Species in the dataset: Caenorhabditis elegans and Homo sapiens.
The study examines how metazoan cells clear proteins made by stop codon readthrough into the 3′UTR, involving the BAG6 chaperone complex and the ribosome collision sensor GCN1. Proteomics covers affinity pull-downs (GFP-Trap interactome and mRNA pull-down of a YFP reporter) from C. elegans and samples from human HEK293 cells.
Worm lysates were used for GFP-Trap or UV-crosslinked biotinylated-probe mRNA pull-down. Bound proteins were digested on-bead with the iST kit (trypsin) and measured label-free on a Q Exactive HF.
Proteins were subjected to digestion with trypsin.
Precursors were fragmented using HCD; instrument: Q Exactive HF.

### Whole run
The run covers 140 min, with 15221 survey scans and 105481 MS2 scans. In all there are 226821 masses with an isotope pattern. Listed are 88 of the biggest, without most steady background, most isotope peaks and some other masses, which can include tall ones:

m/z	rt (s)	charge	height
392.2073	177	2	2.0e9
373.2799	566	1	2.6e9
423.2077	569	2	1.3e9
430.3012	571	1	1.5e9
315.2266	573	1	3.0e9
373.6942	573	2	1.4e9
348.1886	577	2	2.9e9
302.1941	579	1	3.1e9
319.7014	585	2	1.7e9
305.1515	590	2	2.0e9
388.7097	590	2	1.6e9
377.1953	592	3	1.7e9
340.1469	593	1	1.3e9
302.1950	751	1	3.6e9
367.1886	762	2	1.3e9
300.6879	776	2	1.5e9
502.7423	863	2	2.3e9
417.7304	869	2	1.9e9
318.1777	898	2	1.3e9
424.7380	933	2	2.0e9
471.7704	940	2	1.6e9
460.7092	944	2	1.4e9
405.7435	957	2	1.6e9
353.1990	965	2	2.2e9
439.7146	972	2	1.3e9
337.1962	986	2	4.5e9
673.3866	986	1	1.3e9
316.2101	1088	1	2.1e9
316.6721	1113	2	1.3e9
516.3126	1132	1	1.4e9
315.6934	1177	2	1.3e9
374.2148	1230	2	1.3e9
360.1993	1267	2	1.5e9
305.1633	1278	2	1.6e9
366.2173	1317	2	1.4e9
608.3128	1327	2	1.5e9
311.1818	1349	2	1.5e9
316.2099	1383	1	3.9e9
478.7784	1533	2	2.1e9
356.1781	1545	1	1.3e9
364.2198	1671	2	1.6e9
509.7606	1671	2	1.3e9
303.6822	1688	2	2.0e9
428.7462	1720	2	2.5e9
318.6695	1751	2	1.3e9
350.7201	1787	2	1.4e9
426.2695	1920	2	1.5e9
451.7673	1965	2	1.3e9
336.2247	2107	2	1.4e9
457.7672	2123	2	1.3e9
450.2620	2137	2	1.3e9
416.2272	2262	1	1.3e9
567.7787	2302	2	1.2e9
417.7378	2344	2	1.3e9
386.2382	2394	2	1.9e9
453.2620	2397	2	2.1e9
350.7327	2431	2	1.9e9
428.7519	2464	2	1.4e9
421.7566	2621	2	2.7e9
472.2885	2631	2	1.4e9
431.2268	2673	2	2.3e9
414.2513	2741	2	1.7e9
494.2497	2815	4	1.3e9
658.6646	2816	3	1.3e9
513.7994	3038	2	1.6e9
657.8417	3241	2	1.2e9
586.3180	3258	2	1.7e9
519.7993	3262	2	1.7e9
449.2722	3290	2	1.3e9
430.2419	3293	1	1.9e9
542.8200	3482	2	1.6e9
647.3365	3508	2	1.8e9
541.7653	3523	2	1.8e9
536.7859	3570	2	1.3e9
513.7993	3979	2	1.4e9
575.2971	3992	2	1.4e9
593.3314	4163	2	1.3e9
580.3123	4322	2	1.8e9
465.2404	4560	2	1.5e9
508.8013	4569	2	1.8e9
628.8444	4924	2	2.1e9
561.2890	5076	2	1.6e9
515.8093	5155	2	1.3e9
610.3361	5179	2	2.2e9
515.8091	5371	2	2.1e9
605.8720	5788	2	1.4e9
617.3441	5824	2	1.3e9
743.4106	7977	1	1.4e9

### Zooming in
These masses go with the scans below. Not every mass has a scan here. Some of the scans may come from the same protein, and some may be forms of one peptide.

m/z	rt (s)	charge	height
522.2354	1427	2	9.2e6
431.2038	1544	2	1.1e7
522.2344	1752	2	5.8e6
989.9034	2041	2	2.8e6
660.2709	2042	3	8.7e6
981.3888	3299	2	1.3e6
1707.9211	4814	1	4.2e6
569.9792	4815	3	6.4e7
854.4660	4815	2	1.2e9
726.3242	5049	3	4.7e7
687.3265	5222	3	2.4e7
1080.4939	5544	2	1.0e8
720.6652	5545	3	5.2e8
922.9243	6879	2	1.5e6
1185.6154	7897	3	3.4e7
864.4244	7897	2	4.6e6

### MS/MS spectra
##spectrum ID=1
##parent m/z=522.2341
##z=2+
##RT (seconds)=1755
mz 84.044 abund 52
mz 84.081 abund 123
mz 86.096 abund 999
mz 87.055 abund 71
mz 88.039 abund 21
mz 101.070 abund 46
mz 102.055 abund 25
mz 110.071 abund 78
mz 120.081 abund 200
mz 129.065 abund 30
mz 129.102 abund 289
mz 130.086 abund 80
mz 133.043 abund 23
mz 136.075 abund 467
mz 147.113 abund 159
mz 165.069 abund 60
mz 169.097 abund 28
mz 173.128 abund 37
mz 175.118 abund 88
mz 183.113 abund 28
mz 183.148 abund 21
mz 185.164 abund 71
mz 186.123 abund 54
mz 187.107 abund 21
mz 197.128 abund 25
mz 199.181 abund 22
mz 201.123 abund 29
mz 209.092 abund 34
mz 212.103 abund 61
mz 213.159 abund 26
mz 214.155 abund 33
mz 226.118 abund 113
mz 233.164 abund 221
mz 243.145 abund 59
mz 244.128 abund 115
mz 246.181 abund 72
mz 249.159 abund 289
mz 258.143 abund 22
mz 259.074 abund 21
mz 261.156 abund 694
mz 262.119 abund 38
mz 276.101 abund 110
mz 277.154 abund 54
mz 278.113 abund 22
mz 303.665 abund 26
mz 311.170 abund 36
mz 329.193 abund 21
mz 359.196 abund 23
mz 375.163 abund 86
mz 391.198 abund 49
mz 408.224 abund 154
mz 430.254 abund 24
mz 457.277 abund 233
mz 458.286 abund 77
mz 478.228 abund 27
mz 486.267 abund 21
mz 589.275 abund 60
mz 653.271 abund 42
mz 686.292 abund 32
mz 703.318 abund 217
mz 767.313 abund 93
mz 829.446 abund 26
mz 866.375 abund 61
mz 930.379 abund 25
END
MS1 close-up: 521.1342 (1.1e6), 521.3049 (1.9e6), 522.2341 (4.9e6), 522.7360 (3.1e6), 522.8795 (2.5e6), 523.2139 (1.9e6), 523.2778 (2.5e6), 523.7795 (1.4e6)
Top candidate: IYNM(+15.99)EMAR
Confidence in the match: 0.50
Also possible: IYNMEM(+15.99)AR (0.45)
The site of the modification is ambiguous.
Protein: Small ribosomal subunit protein bS21m (MRPS21, P82921, Homo sapiens)
Fragment matches (best match): 175.118 = y1; 653.271 = y5; 767.313 = y6; 930.379 = y7; 277.154 = b2; 391.198 = b3; 589.275 = y5-CH4SO; 703.318 = y6-CH4SO; 866.375 = y7-CH4SO; 249.159 = a2; 84.044 = imm(E-H2O); 86.096 = imm(L/I); 87.055 = imm(N); 102.055 = imm(E); 136.075 = imm(Y)

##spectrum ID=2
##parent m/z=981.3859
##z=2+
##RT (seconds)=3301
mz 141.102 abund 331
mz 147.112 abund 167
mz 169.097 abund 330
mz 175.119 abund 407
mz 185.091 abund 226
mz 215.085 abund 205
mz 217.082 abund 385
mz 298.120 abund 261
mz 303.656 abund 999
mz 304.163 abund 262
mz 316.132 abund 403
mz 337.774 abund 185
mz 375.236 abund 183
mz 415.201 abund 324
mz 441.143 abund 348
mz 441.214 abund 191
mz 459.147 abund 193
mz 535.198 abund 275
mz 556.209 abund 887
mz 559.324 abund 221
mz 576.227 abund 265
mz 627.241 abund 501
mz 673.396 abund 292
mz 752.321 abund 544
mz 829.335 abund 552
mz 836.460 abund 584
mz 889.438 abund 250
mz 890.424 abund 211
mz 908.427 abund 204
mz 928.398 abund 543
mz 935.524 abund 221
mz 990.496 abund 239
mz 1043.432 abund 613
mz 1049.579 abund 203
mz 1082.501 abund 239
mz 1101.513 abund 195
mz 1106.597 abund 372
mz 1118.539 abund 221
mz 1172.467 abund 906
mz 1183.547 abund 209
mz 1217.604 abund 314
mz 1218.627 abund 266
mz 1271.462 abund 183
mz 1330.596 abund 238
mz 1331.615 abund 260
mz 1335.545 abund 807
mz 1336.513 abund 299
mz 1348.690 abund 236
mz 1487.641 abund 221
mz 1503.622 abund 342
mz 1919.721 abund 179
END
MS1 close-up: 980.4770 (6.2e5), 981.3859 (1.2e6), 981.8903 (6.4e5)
Top candidate: C(+39.99)VTDPAYEDVNNC(+57.02)HER
Confidence in the match: 0.70
Protein: Pre-mRNA-splicing factor SYF1 (XAB2, Q9HCS7, Homo sapiens), if the peptide is right
Fragment matches: 175.119 = y1; 304.163 = y2; 441.214 = y3; 829.335 = y6; 928.398 = y7; 1043.432 = y8; 1172.467 = y9; 1335.545 = y10; 1503.622 = y12; 752.321 = y12^2; 459.147 = b4; 556.209 = b5; 627.241 = b6; 441.143 = b4-H2O; 215.085 = a2; 316.132 = a3; 141.102 = int PA-CO; 169.097 = int PA; 217.082 = int TD; 576.227 = int PAYED

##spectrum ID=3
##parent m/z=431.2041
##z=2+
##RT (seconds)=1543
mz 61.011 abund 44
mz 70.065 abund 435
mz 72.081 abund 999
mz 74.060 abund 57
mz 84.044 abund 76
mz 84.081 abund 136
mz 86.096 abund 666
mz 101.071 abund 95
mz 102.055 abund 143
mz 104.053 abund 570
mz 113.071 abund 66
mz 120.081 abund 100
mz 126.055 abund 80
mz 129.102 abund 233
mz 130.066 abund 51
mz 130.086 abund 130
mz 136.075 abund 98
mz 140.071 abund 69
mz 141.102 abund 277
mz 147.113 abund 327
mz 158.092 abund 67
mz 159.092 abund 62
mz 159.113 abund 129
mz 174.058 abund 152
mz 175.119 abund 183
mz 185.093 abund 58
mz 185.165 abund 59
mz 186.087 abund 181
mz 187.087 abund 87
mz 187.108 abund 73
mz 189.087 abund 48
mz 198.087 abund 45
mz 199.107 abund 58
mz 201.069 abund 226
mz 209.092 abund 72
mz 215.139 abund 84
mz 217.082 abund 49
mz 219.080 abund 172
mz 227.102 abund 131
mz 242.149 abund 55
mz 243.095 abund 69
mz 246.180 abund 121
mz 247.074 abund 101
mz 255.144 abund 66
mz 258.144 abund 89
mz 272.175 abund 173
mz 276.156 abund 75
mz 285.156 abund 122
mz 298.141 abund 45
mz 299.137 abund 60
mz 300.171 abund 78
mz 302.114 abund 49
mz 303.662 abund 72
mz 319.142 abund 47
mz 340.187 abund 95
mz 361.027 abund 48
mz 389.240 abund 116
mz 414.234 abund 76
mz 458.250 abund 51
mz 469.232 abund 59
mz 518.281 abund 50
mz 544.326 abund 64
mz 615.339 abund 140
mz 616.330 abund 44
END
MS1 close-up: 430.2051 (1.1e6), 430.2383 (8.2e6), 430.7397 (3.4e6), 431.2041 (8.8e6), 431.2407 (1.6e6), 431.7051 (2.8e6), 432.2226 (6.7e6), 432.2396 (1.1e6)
Top candidate: MDPELEK
Confidence in the match: 0.98
Protein: Cytochrome c oxidase assembly protein COX16 homolog, mitochondrial (COX16, Q9P0S2, Homo sapiens)
Fragment matches: 147.113 = y1; 276.156 = y2; 389.240 = y3; 518.281 = y4; 615.339 = y5; 247.074 = b2; 129.102 = y1-H2O; 130.086 = y1-NH3; 258.144 = y2-H2O; 219.080 = a2; 340.187 = int PEL; 469.232 = int PELE; 70.065 = imm(P); 84.044 = imm(E-H2O); 84.081 = imm(K-NH3); 86.096 = imm(L/I); 102.055 = imm(E); 104.053 = imm(M)

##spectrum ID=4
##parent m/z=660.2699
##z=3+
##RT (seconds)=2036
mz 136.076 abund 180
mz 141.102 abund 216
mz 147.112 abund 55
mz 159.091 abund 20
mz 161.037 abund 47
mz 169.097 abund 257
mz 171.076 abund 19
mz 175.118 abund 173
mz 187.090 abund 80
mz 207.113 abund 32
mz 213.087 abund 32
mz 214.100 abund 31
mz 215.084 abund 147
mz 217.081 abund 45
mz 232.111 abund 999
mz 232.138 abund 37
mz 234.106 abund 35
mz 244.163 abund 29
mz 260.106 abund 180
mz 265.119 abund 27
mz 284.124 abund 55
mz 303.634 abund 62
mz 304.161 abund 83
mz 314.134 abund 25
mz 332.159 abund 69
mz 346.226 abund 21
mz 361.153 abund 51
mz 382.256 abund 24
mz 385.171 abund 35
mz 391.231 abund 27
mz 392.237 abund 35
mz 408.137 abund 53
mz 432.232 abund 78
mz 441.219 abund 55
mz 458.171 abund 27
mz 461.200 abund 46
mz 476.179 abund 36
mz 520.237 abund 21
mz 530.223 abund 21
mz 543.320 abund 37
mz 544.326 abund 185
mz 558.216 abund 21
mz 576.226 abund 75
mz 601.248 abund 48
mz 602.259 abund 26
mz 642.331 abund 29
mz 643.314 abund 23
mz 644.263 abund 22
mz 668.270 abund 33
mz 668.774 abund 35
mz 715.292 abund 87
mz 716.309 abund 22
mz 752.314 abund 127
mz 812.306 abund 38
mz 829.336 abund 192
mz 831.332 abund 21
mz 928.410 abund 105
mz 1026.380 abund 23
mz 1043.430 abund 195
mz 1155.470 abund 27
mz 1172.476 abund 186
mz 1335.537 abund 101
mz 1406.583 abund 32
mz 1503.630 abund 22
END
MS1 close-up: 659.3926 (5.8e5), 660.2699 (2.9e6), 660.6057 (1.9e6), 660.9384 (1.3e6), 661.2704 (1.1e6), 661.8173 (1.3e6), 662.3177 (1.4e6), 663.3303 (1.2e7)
Top candidate: C(+57.02)VTDPAYEDVNNC(+57.02)HER
Confidence in the match: 0.99
Protein: Pre-mRNA-splicing factor SYF1 (XAB2, Q9HCS7, Homo sapiens)
Fragment matches: 175.118 = y1; 304.161 = y2; 441.219 = y3; 601.248 = y4; 715.292 = y5; 829.336 = y6; 928.410 = y7; 1043.430 = y8; 1172.476 = y9; 1335.537 = y10; 668.270 = y10^2; 1406.583 = y11; 1503.630 = y12; 752.314 = y12^2; 260.106 = b2; 361.153 = b3; 476.179 = b4; 644.263 = b6; 812.306 = y6-NH3; 458.171 = b4-H2O; 232.111 = a2; 141.102 = int PA-CO; 169.097 = int PA; 213.087 = int DP; 217.081 = int TD; 284.124 = int DPA; 314.134 = int TDP; 332.159 = int PAY; 385.171 = int TDPA; 408.137 = int YED; 461.200 = int PAYE; 576.226 = int PAYED; 136.076 = imm(Y); 668.774 = y10^2+i

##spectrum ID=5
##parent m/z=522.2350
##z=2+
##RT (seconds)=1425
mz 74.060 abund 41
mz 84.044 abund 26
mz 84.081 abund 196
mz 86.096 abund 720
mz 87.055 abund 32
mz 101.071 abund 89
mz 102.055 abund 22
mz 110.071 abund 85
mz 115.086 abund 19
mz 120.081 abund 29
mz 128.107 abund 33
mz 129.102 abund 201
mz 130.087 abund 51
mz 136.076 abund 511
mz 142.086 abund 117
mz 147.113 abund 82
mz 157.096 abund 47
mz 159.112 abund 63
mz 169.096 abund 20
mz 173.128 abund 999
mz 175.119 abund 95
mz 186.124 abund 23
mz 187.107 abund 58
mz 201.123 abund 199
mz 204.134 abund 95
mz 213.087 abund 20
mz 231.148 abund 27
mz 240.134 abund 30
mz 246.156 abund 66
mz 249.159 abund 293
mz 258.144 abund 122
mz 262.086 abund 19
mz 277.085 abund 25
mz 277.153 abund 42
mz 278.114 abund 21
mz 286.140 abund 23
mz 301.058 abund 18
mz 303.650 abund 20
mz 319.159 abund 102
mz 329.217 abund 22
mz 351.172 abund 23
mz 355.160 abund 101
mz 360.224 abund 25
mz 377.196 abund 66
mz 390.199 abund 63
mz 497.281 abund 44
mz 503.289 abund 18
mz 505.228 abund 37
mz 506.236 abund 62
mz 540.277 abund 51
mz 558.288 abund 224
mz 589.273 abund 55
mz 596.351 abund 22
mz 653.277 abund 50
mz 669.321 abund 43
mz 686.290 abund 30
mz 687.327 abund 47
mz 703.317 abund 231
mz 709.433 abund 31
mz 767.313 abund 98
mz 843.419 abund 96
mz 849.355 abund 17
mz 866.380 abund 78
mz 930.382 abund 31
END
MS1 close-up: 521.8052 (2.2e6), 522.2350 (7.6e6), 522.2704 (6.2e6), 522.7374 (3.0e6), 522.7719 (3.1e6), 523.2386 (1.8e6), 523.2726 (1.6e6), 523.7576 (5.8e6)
Top candidate: IYNM(+15.99)EMAR
Confidence in the match: 0.99
Protein: Small ribosomal subunit protein bS21m (MRPS21, P82921, Homo sapiens)
Fragment matches: 175.119 = y1; 246.156 = y2; 377.196 = y3; 506.236 = y4; 653.277 = y5; 767.313 = y6; 930.382 = y7; 277.153 = b2; 589.273 = y5-CH4SO; 703.317 = y6-CH4SO; 866.380 = y7-CH4SO; 249.159 = a2; 84.044 = imm(E-H2O); 86.096 = imm(L/I); 87.055 = imm(N); 102.055 = imm(E); 136.076 = imm(Y)

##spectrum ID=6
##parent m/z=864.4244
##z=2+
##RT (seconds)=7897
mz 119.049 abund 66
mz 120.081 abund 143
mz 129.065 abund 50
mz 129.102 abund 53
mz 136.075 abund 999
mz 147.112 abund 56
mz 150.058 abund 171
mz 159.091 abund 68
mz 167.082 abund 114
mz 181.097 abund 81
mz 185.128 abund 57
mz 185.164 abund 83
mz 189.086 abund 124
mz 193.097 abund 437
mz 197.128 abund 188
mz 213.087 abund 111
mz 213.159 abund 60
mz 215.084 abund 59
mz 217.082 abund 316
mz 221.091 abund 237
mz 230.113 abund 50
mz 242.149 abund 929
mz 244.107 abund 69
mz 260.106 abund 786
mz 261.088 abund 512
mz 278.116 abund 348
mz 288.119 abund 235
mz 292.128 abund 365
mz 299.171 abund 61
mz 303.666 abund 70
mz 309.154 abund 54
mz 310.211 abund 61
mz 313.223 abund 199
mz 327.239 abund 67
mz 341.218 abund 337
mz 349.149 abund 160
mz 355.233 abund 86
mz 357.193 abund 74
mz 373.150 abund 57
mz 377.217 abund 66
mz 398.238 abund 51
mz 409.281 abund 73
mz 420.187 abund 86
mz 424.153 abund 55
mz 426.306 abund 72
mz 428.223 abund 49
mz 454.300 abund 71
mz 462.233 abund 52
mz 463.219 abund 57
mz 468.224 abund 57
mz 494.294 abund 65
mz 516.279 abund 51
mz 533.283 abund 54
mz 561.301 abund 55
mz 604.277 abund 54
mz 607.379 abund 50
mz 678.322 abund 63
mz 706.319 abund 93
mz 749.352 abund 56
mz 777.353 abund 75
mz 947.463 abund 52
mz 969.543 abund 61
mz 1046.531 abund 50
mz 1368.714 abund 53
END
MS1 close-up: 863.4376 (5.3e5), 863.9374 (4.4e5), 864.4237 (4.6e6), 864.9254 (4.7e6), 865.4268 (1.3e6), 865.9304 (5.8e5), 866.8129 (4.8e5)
Top candidate: GALVLGYEGWLAGYQM
Confidence in the match: 0.90
Protein: Non-selective voltage-gated ion channel VDAC1 (VDAC1, P21796, Homo sapiens)
Fragment matches: 150.058 = y1; 278.116 = y2; 129.065 = b2; 242.149 = b3; 341.218 = b4; 454.300 = b5; 1046.531 = b10; 260.106 = y2-H2O; 261.088 = y2-NH3; 424.153 = y3-NH3; 313.223 = a4; 426.306 = a5; 292.128 = int AGY; 349.149 = int GYQ; 357.193 = int GWL; 373.150 = int EGW; 420.187 = int AGYQ; 463.219 = int LGYE; 136.075 = imm(Y); 159.091 = imm(W)

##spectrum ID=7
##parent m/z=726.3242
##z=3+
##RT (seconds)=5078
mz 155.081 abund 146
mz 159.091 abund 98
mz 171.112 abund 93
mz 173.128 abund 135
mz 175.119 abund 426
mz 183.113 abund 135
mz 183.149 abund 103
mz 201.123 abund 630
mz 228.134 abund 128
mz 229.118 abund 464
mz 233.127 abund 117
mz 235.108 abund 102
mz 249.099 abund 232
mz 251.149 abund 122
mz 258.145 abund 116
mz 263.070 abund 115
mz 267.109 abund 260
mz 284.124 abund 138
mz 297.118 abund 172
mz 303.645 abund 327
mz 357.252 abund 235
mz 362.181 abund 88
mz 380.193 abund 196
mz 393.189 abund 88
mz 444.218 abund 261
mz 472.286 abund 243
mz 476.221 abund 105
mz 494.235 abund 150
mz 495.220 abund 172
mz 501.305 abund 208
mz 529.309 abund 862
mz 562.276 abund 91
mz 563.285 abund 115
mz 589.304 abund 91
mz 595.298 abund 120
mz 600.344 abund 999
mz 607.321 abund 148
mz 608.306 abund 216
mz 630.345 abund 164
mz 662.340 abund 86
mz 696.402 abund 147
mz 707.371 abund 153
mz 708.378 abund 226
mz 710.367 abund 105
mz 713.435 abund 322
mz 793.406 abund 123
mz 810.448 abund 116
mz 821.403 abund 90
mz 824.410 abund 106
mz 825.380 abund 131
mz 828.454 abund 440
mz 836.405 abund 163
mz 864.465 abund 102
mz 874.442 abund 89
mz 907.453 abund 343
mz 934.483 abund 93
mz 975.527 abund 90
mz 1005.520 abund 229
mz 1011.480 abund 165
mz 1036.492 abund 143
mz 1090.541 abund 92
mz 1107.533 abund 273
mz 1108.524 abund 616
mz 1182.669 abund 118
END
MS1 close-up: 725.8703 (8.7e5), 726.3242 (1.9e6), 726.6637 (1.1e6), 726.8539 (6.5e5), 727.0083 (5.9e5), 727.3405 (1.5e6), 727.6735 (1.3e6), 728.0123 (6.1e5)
Top candidate: EHINLGC(+57.02)DM(+15.99)DFDIAGPSIR via the M+1 peak
Confidence in the match: 0.40
Also possible: EHIN(+0.98)LGC(+57.02)DM(+15.99)DFDIAGPSIR (0.15)
The extra dalton could be deamidation or an isotope peak.
Protein: Non-selective voltage-gated ion channel VDAC1 (VDAC1, P21796, Homo sapiens), if the peptide is right
Fragment matches (best match): 175.119 = y1; 472.286 = y4; 529.309 = y5; 600.344 = y6; 713.435 = y7; 828.454 = y8; 975.527 = y9; 1090.541 = y10; 267.109 = b2; 380.193 = b3; 494.235 = b4; 607.321 = b5; 228.134 = y4-NH3^2; 696.402 = y7-NH3; 810.448 = y8-H2O; 249.099 = b2-H2O; 362.181 = b3-H2O; 476.221 = b4-H2O; 589.304 = b5-H2O

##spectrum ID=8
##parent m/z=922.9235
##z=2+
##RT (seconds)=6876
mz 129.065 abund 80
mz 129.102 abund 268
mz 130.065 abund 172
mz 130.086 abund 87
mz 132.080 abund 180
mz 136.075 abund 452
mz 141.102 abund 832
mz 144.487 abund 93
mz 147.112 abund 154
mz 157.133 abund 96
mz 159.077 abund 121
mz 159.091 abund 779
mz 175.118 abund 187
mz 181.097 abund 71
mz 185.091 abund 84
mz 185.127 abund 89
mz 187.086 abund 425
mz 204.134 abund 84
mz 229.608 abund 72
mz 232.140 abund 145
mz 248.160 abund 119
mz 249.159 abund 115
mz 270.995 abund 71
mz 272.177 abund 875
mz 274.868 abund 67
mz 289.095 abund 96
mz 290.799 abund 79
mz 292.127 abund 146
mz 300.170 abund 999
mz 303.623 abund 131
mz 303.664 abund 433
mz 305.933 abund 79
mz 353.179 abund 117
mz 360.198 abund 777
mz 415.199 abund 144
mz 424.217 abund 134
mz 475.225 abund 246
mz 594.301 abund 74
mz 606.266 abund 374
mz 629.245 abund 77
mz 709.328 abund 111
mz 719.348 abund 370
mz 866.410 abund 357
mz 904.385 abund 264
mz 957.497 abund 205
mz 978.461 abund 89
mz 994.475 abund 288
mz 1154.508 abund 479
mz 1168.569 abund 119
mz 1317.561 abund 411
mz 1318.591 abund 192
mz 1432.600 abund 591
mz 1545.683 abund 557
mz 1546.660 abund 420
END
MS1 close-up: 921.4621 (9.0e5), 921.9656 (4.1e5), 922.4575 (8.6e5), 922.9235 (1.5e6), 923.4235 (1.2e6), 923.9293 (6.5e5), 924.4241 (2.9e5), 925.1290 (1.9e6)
Top candidate: LWLDYC(+57.02)QFLMDQGR
Confidence in the match: 0.99
Protein: Pre-mRNA-splicing factor SYF1 (XAB2, Q9HCS7, Homo sapiens)
Fragment matches: 175.118 = y1; 232.140 = y2; 360.198 = y3; 475.225 = y4; 606.266 = y5; 719.348 = y6; 866.410 = y7; 994.475 = y8; 1154.508 = y9; 1317.561 = y10; 1432.600 = y11; 1545.683 = y12; 300.170 = b2; 272.177 = a2; 289.095 = int C(+57.02)Q; 415.199 = int WLD; 136.075 = imm(Y); 159.091 = imm(W)

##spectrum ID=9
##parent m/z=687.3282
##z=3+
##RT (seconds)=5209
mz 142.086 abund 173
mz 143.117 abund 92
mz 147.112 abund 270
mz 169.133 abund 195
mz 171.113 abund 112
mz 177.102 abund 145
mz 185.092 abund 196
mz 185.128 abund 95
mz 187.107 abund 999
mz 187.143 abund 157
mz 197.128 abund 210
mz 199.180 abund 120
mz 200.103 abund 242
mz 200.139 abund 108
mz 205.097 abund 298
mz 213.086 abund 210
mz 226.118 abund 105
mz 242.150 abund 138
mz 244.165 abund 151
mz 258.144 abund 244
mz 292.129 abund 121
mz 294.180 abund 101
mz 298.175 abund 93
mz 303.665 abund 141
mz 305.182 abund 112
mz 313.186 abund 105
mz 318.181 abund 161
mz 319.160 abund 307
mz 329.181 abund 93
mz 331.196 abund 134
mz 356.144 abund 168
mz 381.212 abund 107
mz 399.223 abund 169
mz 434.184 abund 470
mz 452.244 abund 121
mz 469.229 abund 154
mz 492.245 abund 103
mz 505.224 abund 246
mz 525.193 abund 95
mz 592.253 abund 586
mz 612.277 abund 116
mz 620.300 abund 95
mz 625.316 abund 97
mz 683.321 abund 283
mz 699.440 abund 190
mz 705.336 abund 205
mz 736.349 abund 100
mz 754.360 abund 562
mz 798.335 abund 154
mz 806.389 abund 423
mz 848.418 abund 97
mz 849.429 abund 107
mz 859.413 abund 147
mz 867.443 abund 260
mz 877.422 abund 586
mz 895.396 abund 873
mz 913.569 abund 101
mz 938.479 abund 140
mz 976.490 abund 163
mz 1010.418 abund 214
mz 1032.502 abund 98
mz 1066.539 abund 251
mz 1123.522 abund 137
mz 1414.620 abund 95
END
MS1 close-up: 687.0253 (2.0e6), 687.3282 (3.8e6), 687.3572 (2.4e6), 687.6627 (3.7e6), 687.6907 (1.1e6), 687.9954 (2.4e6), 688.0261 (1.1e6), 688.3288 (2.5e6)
Top candidate: FGIAAK(+58.01)YQIDPDAC(+57.02)FSAK
Confidence in the match: 0.70
Protein: Non-selective voltage-gated ion channel VDAC1 (VDAC1, P21796, Homo sapiens), if the peptide is right
Fragment matches: 147.112 = y1; 305.182 = y3; 452.244 = y4; 612.277 = y5; 683.321 = y6; 798.335 = y7; 895.396 = y8; 1010.418 = y9; 1123.522 = y10; 1414.620 = y12; 205.097 = b2; 318.181 = b3; 200.139 = y2-H2O; 177.102 = a2; 242.150 = int GIA; 313.186 = int GIAA; 329.181 = int AAK(+58.01); 492.245 = int AAK(+58.01)Y

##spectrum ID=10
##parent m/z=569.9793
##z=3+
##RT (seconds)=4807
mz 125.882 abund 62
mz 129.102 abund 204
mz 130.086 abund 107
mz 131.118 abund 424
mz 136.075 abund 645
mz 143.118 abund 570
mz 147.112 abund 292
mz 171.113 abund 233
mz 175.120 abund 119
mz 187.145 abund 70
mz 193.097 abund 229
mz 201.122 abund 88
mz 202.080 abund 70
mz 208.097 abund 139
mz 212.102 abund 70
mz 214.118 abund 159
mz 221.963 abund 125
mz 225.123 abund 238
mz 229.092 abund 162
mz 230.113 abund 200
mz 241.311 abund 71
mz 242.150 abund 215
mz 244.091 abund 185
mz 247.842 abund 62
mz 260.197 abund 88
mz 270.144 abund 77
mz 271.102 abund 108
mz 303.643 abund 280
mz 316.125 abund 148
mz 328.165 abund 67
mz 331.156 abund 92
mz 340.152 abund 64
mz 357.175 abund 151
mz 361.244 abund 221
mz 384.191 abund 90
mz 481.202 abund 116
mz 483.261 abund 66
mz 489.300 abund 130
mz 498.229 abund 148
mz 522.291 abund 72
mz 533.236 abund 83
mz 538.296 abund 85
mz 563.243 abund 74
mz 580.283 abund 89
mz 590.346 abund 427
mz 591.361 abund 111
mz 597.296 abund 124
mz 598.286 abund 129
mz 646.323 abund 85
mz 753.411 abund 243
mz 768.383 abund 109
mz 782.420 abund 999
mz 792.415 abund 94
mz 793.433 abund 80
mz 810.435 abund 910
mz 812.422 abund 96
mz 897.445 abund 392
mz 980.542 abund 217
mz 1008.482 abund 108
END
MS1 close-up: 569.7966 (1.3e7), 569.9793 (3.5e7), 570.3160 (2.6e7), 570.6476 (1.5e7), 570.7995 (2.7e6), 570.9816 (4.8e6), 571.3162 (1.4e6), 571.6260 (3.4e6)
Top candidate: VNNSSLIGLGYTQTLK
Confidence in the match: 0.99
Protein: Non-selective voltage-gated ion channel VDAC1 (VDAC1, P21796, Homo sapiens)
Fragment matches: 147.112 = y1; 260.197 = y2; 361.244 = y3; 489.300 = y4; 590.346 = y5; 753.411 = y6; 810.435 = y7; 980.542 = y9; 214.118 = b2; 328.165 = b3; 129.102 = y1-H2O; 130.086 = y1-NH3; 792.415 = y7-H2O; 597.296 = b6-H2O; 598.286 = b6-NH3; 768.383 = b8-NH3; 316.125 = int NNS; 136.075 = imm(Y)

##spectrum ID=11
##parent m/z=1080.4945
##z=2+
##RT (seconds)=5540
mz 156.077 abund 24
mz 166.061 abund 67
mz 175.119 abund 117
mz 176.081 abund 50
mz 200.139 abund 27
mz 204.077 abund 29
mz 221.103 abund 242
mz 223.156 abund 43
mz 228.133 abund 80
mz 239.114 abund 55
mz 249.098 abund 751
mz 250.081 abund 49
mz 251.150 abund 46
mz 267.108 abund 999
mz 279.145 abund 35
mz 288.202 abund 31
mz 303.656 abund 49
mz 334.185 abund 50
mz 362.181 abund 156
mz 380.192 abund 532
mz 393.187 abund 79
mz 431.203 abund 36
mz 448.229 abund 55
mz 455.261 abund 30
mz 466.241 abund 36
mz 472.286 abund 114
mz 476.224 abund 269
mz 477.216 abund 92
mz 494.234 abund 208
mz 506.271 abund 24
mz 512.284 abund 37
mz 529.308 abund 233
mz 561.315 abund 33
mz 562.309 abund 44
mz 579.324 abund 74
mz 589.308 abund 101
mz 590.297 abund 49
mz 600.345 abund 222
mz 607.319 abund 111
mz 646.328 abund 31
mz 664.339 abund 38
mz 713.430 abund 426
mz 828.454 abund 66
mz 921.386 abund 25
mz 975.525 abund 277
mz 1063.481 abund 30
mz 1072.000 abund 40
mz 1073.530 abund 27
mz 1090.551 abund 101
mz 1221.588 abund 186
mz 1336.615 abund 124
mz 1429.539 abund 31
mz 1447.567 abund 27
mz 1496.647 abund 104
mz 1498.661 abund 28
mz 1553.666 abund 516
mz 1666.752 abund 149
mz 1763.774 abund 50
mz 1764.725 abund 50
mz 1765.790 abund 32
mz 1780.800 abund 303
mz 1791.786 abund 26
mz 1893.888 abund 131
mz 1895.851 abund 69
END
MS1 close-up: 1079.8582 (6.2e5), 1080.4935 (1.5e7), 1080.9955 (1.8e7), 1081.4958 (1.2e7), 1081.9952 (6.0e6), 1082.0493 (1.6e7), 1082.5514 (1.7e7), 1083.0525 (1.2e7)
Top candidate: EHINLGC(+57.02)DMDFDIAGPSIR
Confidence in the match: 0.99
Protein: Non-selective voltage-gated ion channel VDAC1 (VDAC1, P21796, Homo sapiens)
Fragment matches: 175.119 = y1; 288.202 = y2; 472.286 = y4; 529.308 = y5; 600.345 = y6; 713.430 = y7; 828.454 = y8; 975.525 = y9; 1090.551 = y10; 1221.588 = y11; 1336.615 = y12; 1496.647 = y13; 1553.666 = y14; 1666.752 = y15; 1780.800 = y16; 1893.888 = y17; 267.108 = b2; 380.192 = b3; 494.234 = b4; 607.319 = b5; 664.339 = b6; 1447.567 = b12; 455.261 = y4-NH3; 512.284 = y5-NH3; 1073.530 = y10-NH3; 1763.774 = y16-NH3; 249.098 = b2-H2O; 362.181 = b3-H2O; 476.224 = b4-H2O; 589.308 = b5-H2O; 590.297 = b5-NH3; 646.328 = b6-H2O; 921.386 = b8-H2O; 1429.539 = b12-H2O; 239.114 = a2; 466.241 = a4; 579.324 = a5; 200.139 = int IN-CO; 223.156 = int HI-CO; 228.133 = int IN; 251.150 = int HI

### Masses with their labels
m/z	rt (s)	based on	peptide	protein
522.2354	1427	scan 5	IYNM(+15.99)EMAR	MRPS21
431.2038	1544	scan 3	MDPELEK	COX16
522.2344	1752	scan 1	IYNM(+15.99)EMAR (site uncertain)	MRPS21
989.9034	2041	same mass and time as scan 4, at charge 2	C(+57.02)VTDPAYEDVNNC(+57.02)HER	XAB2
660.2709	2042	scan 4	C(+57.02)VTDPAYEDVNNC(+57.02)HER	XAB2
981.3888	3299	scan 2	C(+39.99)VTDPAYEDVNNC(+57.02)HER (uncertain)	XAB2, if the peptide is right
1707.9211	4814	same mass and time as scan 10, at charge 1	VNNSSLIGLGYTQTLK	VDAC1
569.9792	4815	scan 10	VNNSSLIGLGYTQTLK	VDAC1
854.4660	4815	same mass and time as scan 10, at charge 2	VNNSSLIGLGYTQTLK	VDAC1
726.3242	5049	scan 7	EHINLGC(+57.02)DM(+15.99)DFDIAGPSIR via the M+1 peak (only a guess)	VDAC1, if the peptide is right
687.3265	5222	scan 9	FGIAAK(+58.01)YQIDPDAC(+57.02)FSAK (uncertain)	VDAC1, if the peptide is right
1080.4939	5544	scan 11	EHINLGC(+57.02)DMDFDIAGPSIR	VDAC1
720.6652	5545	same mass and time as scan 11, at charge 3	EHINLGC(+57.02)DMDFDIAGPSIR	VDAC1
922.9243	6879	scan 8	LWLDYC(+57.02)QFLMDQGR	XAB2
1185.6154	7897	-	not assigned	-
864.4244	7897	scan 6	GALVLGYEGWLAGYQM	VDAC1

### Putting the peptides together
- Scans 4 and 8: 2 peptides of Pre-mRNA-splicing factor SYF1 (XAB2, Q9HCS7, Homo sapiens). These scans cover residues 86-101 and 112-125 of its 855 residues. Scan 2 may belong here too.
- Scans 6, 10 and 11: 3 peptides of Non-selective voltage-gated ion channel VDAC1 (VDAC1, P21796, Homo sapiens). These scans cover residues 121-155 and 237-252 of its 283 residues. Scans 7 and 9 may belong here too.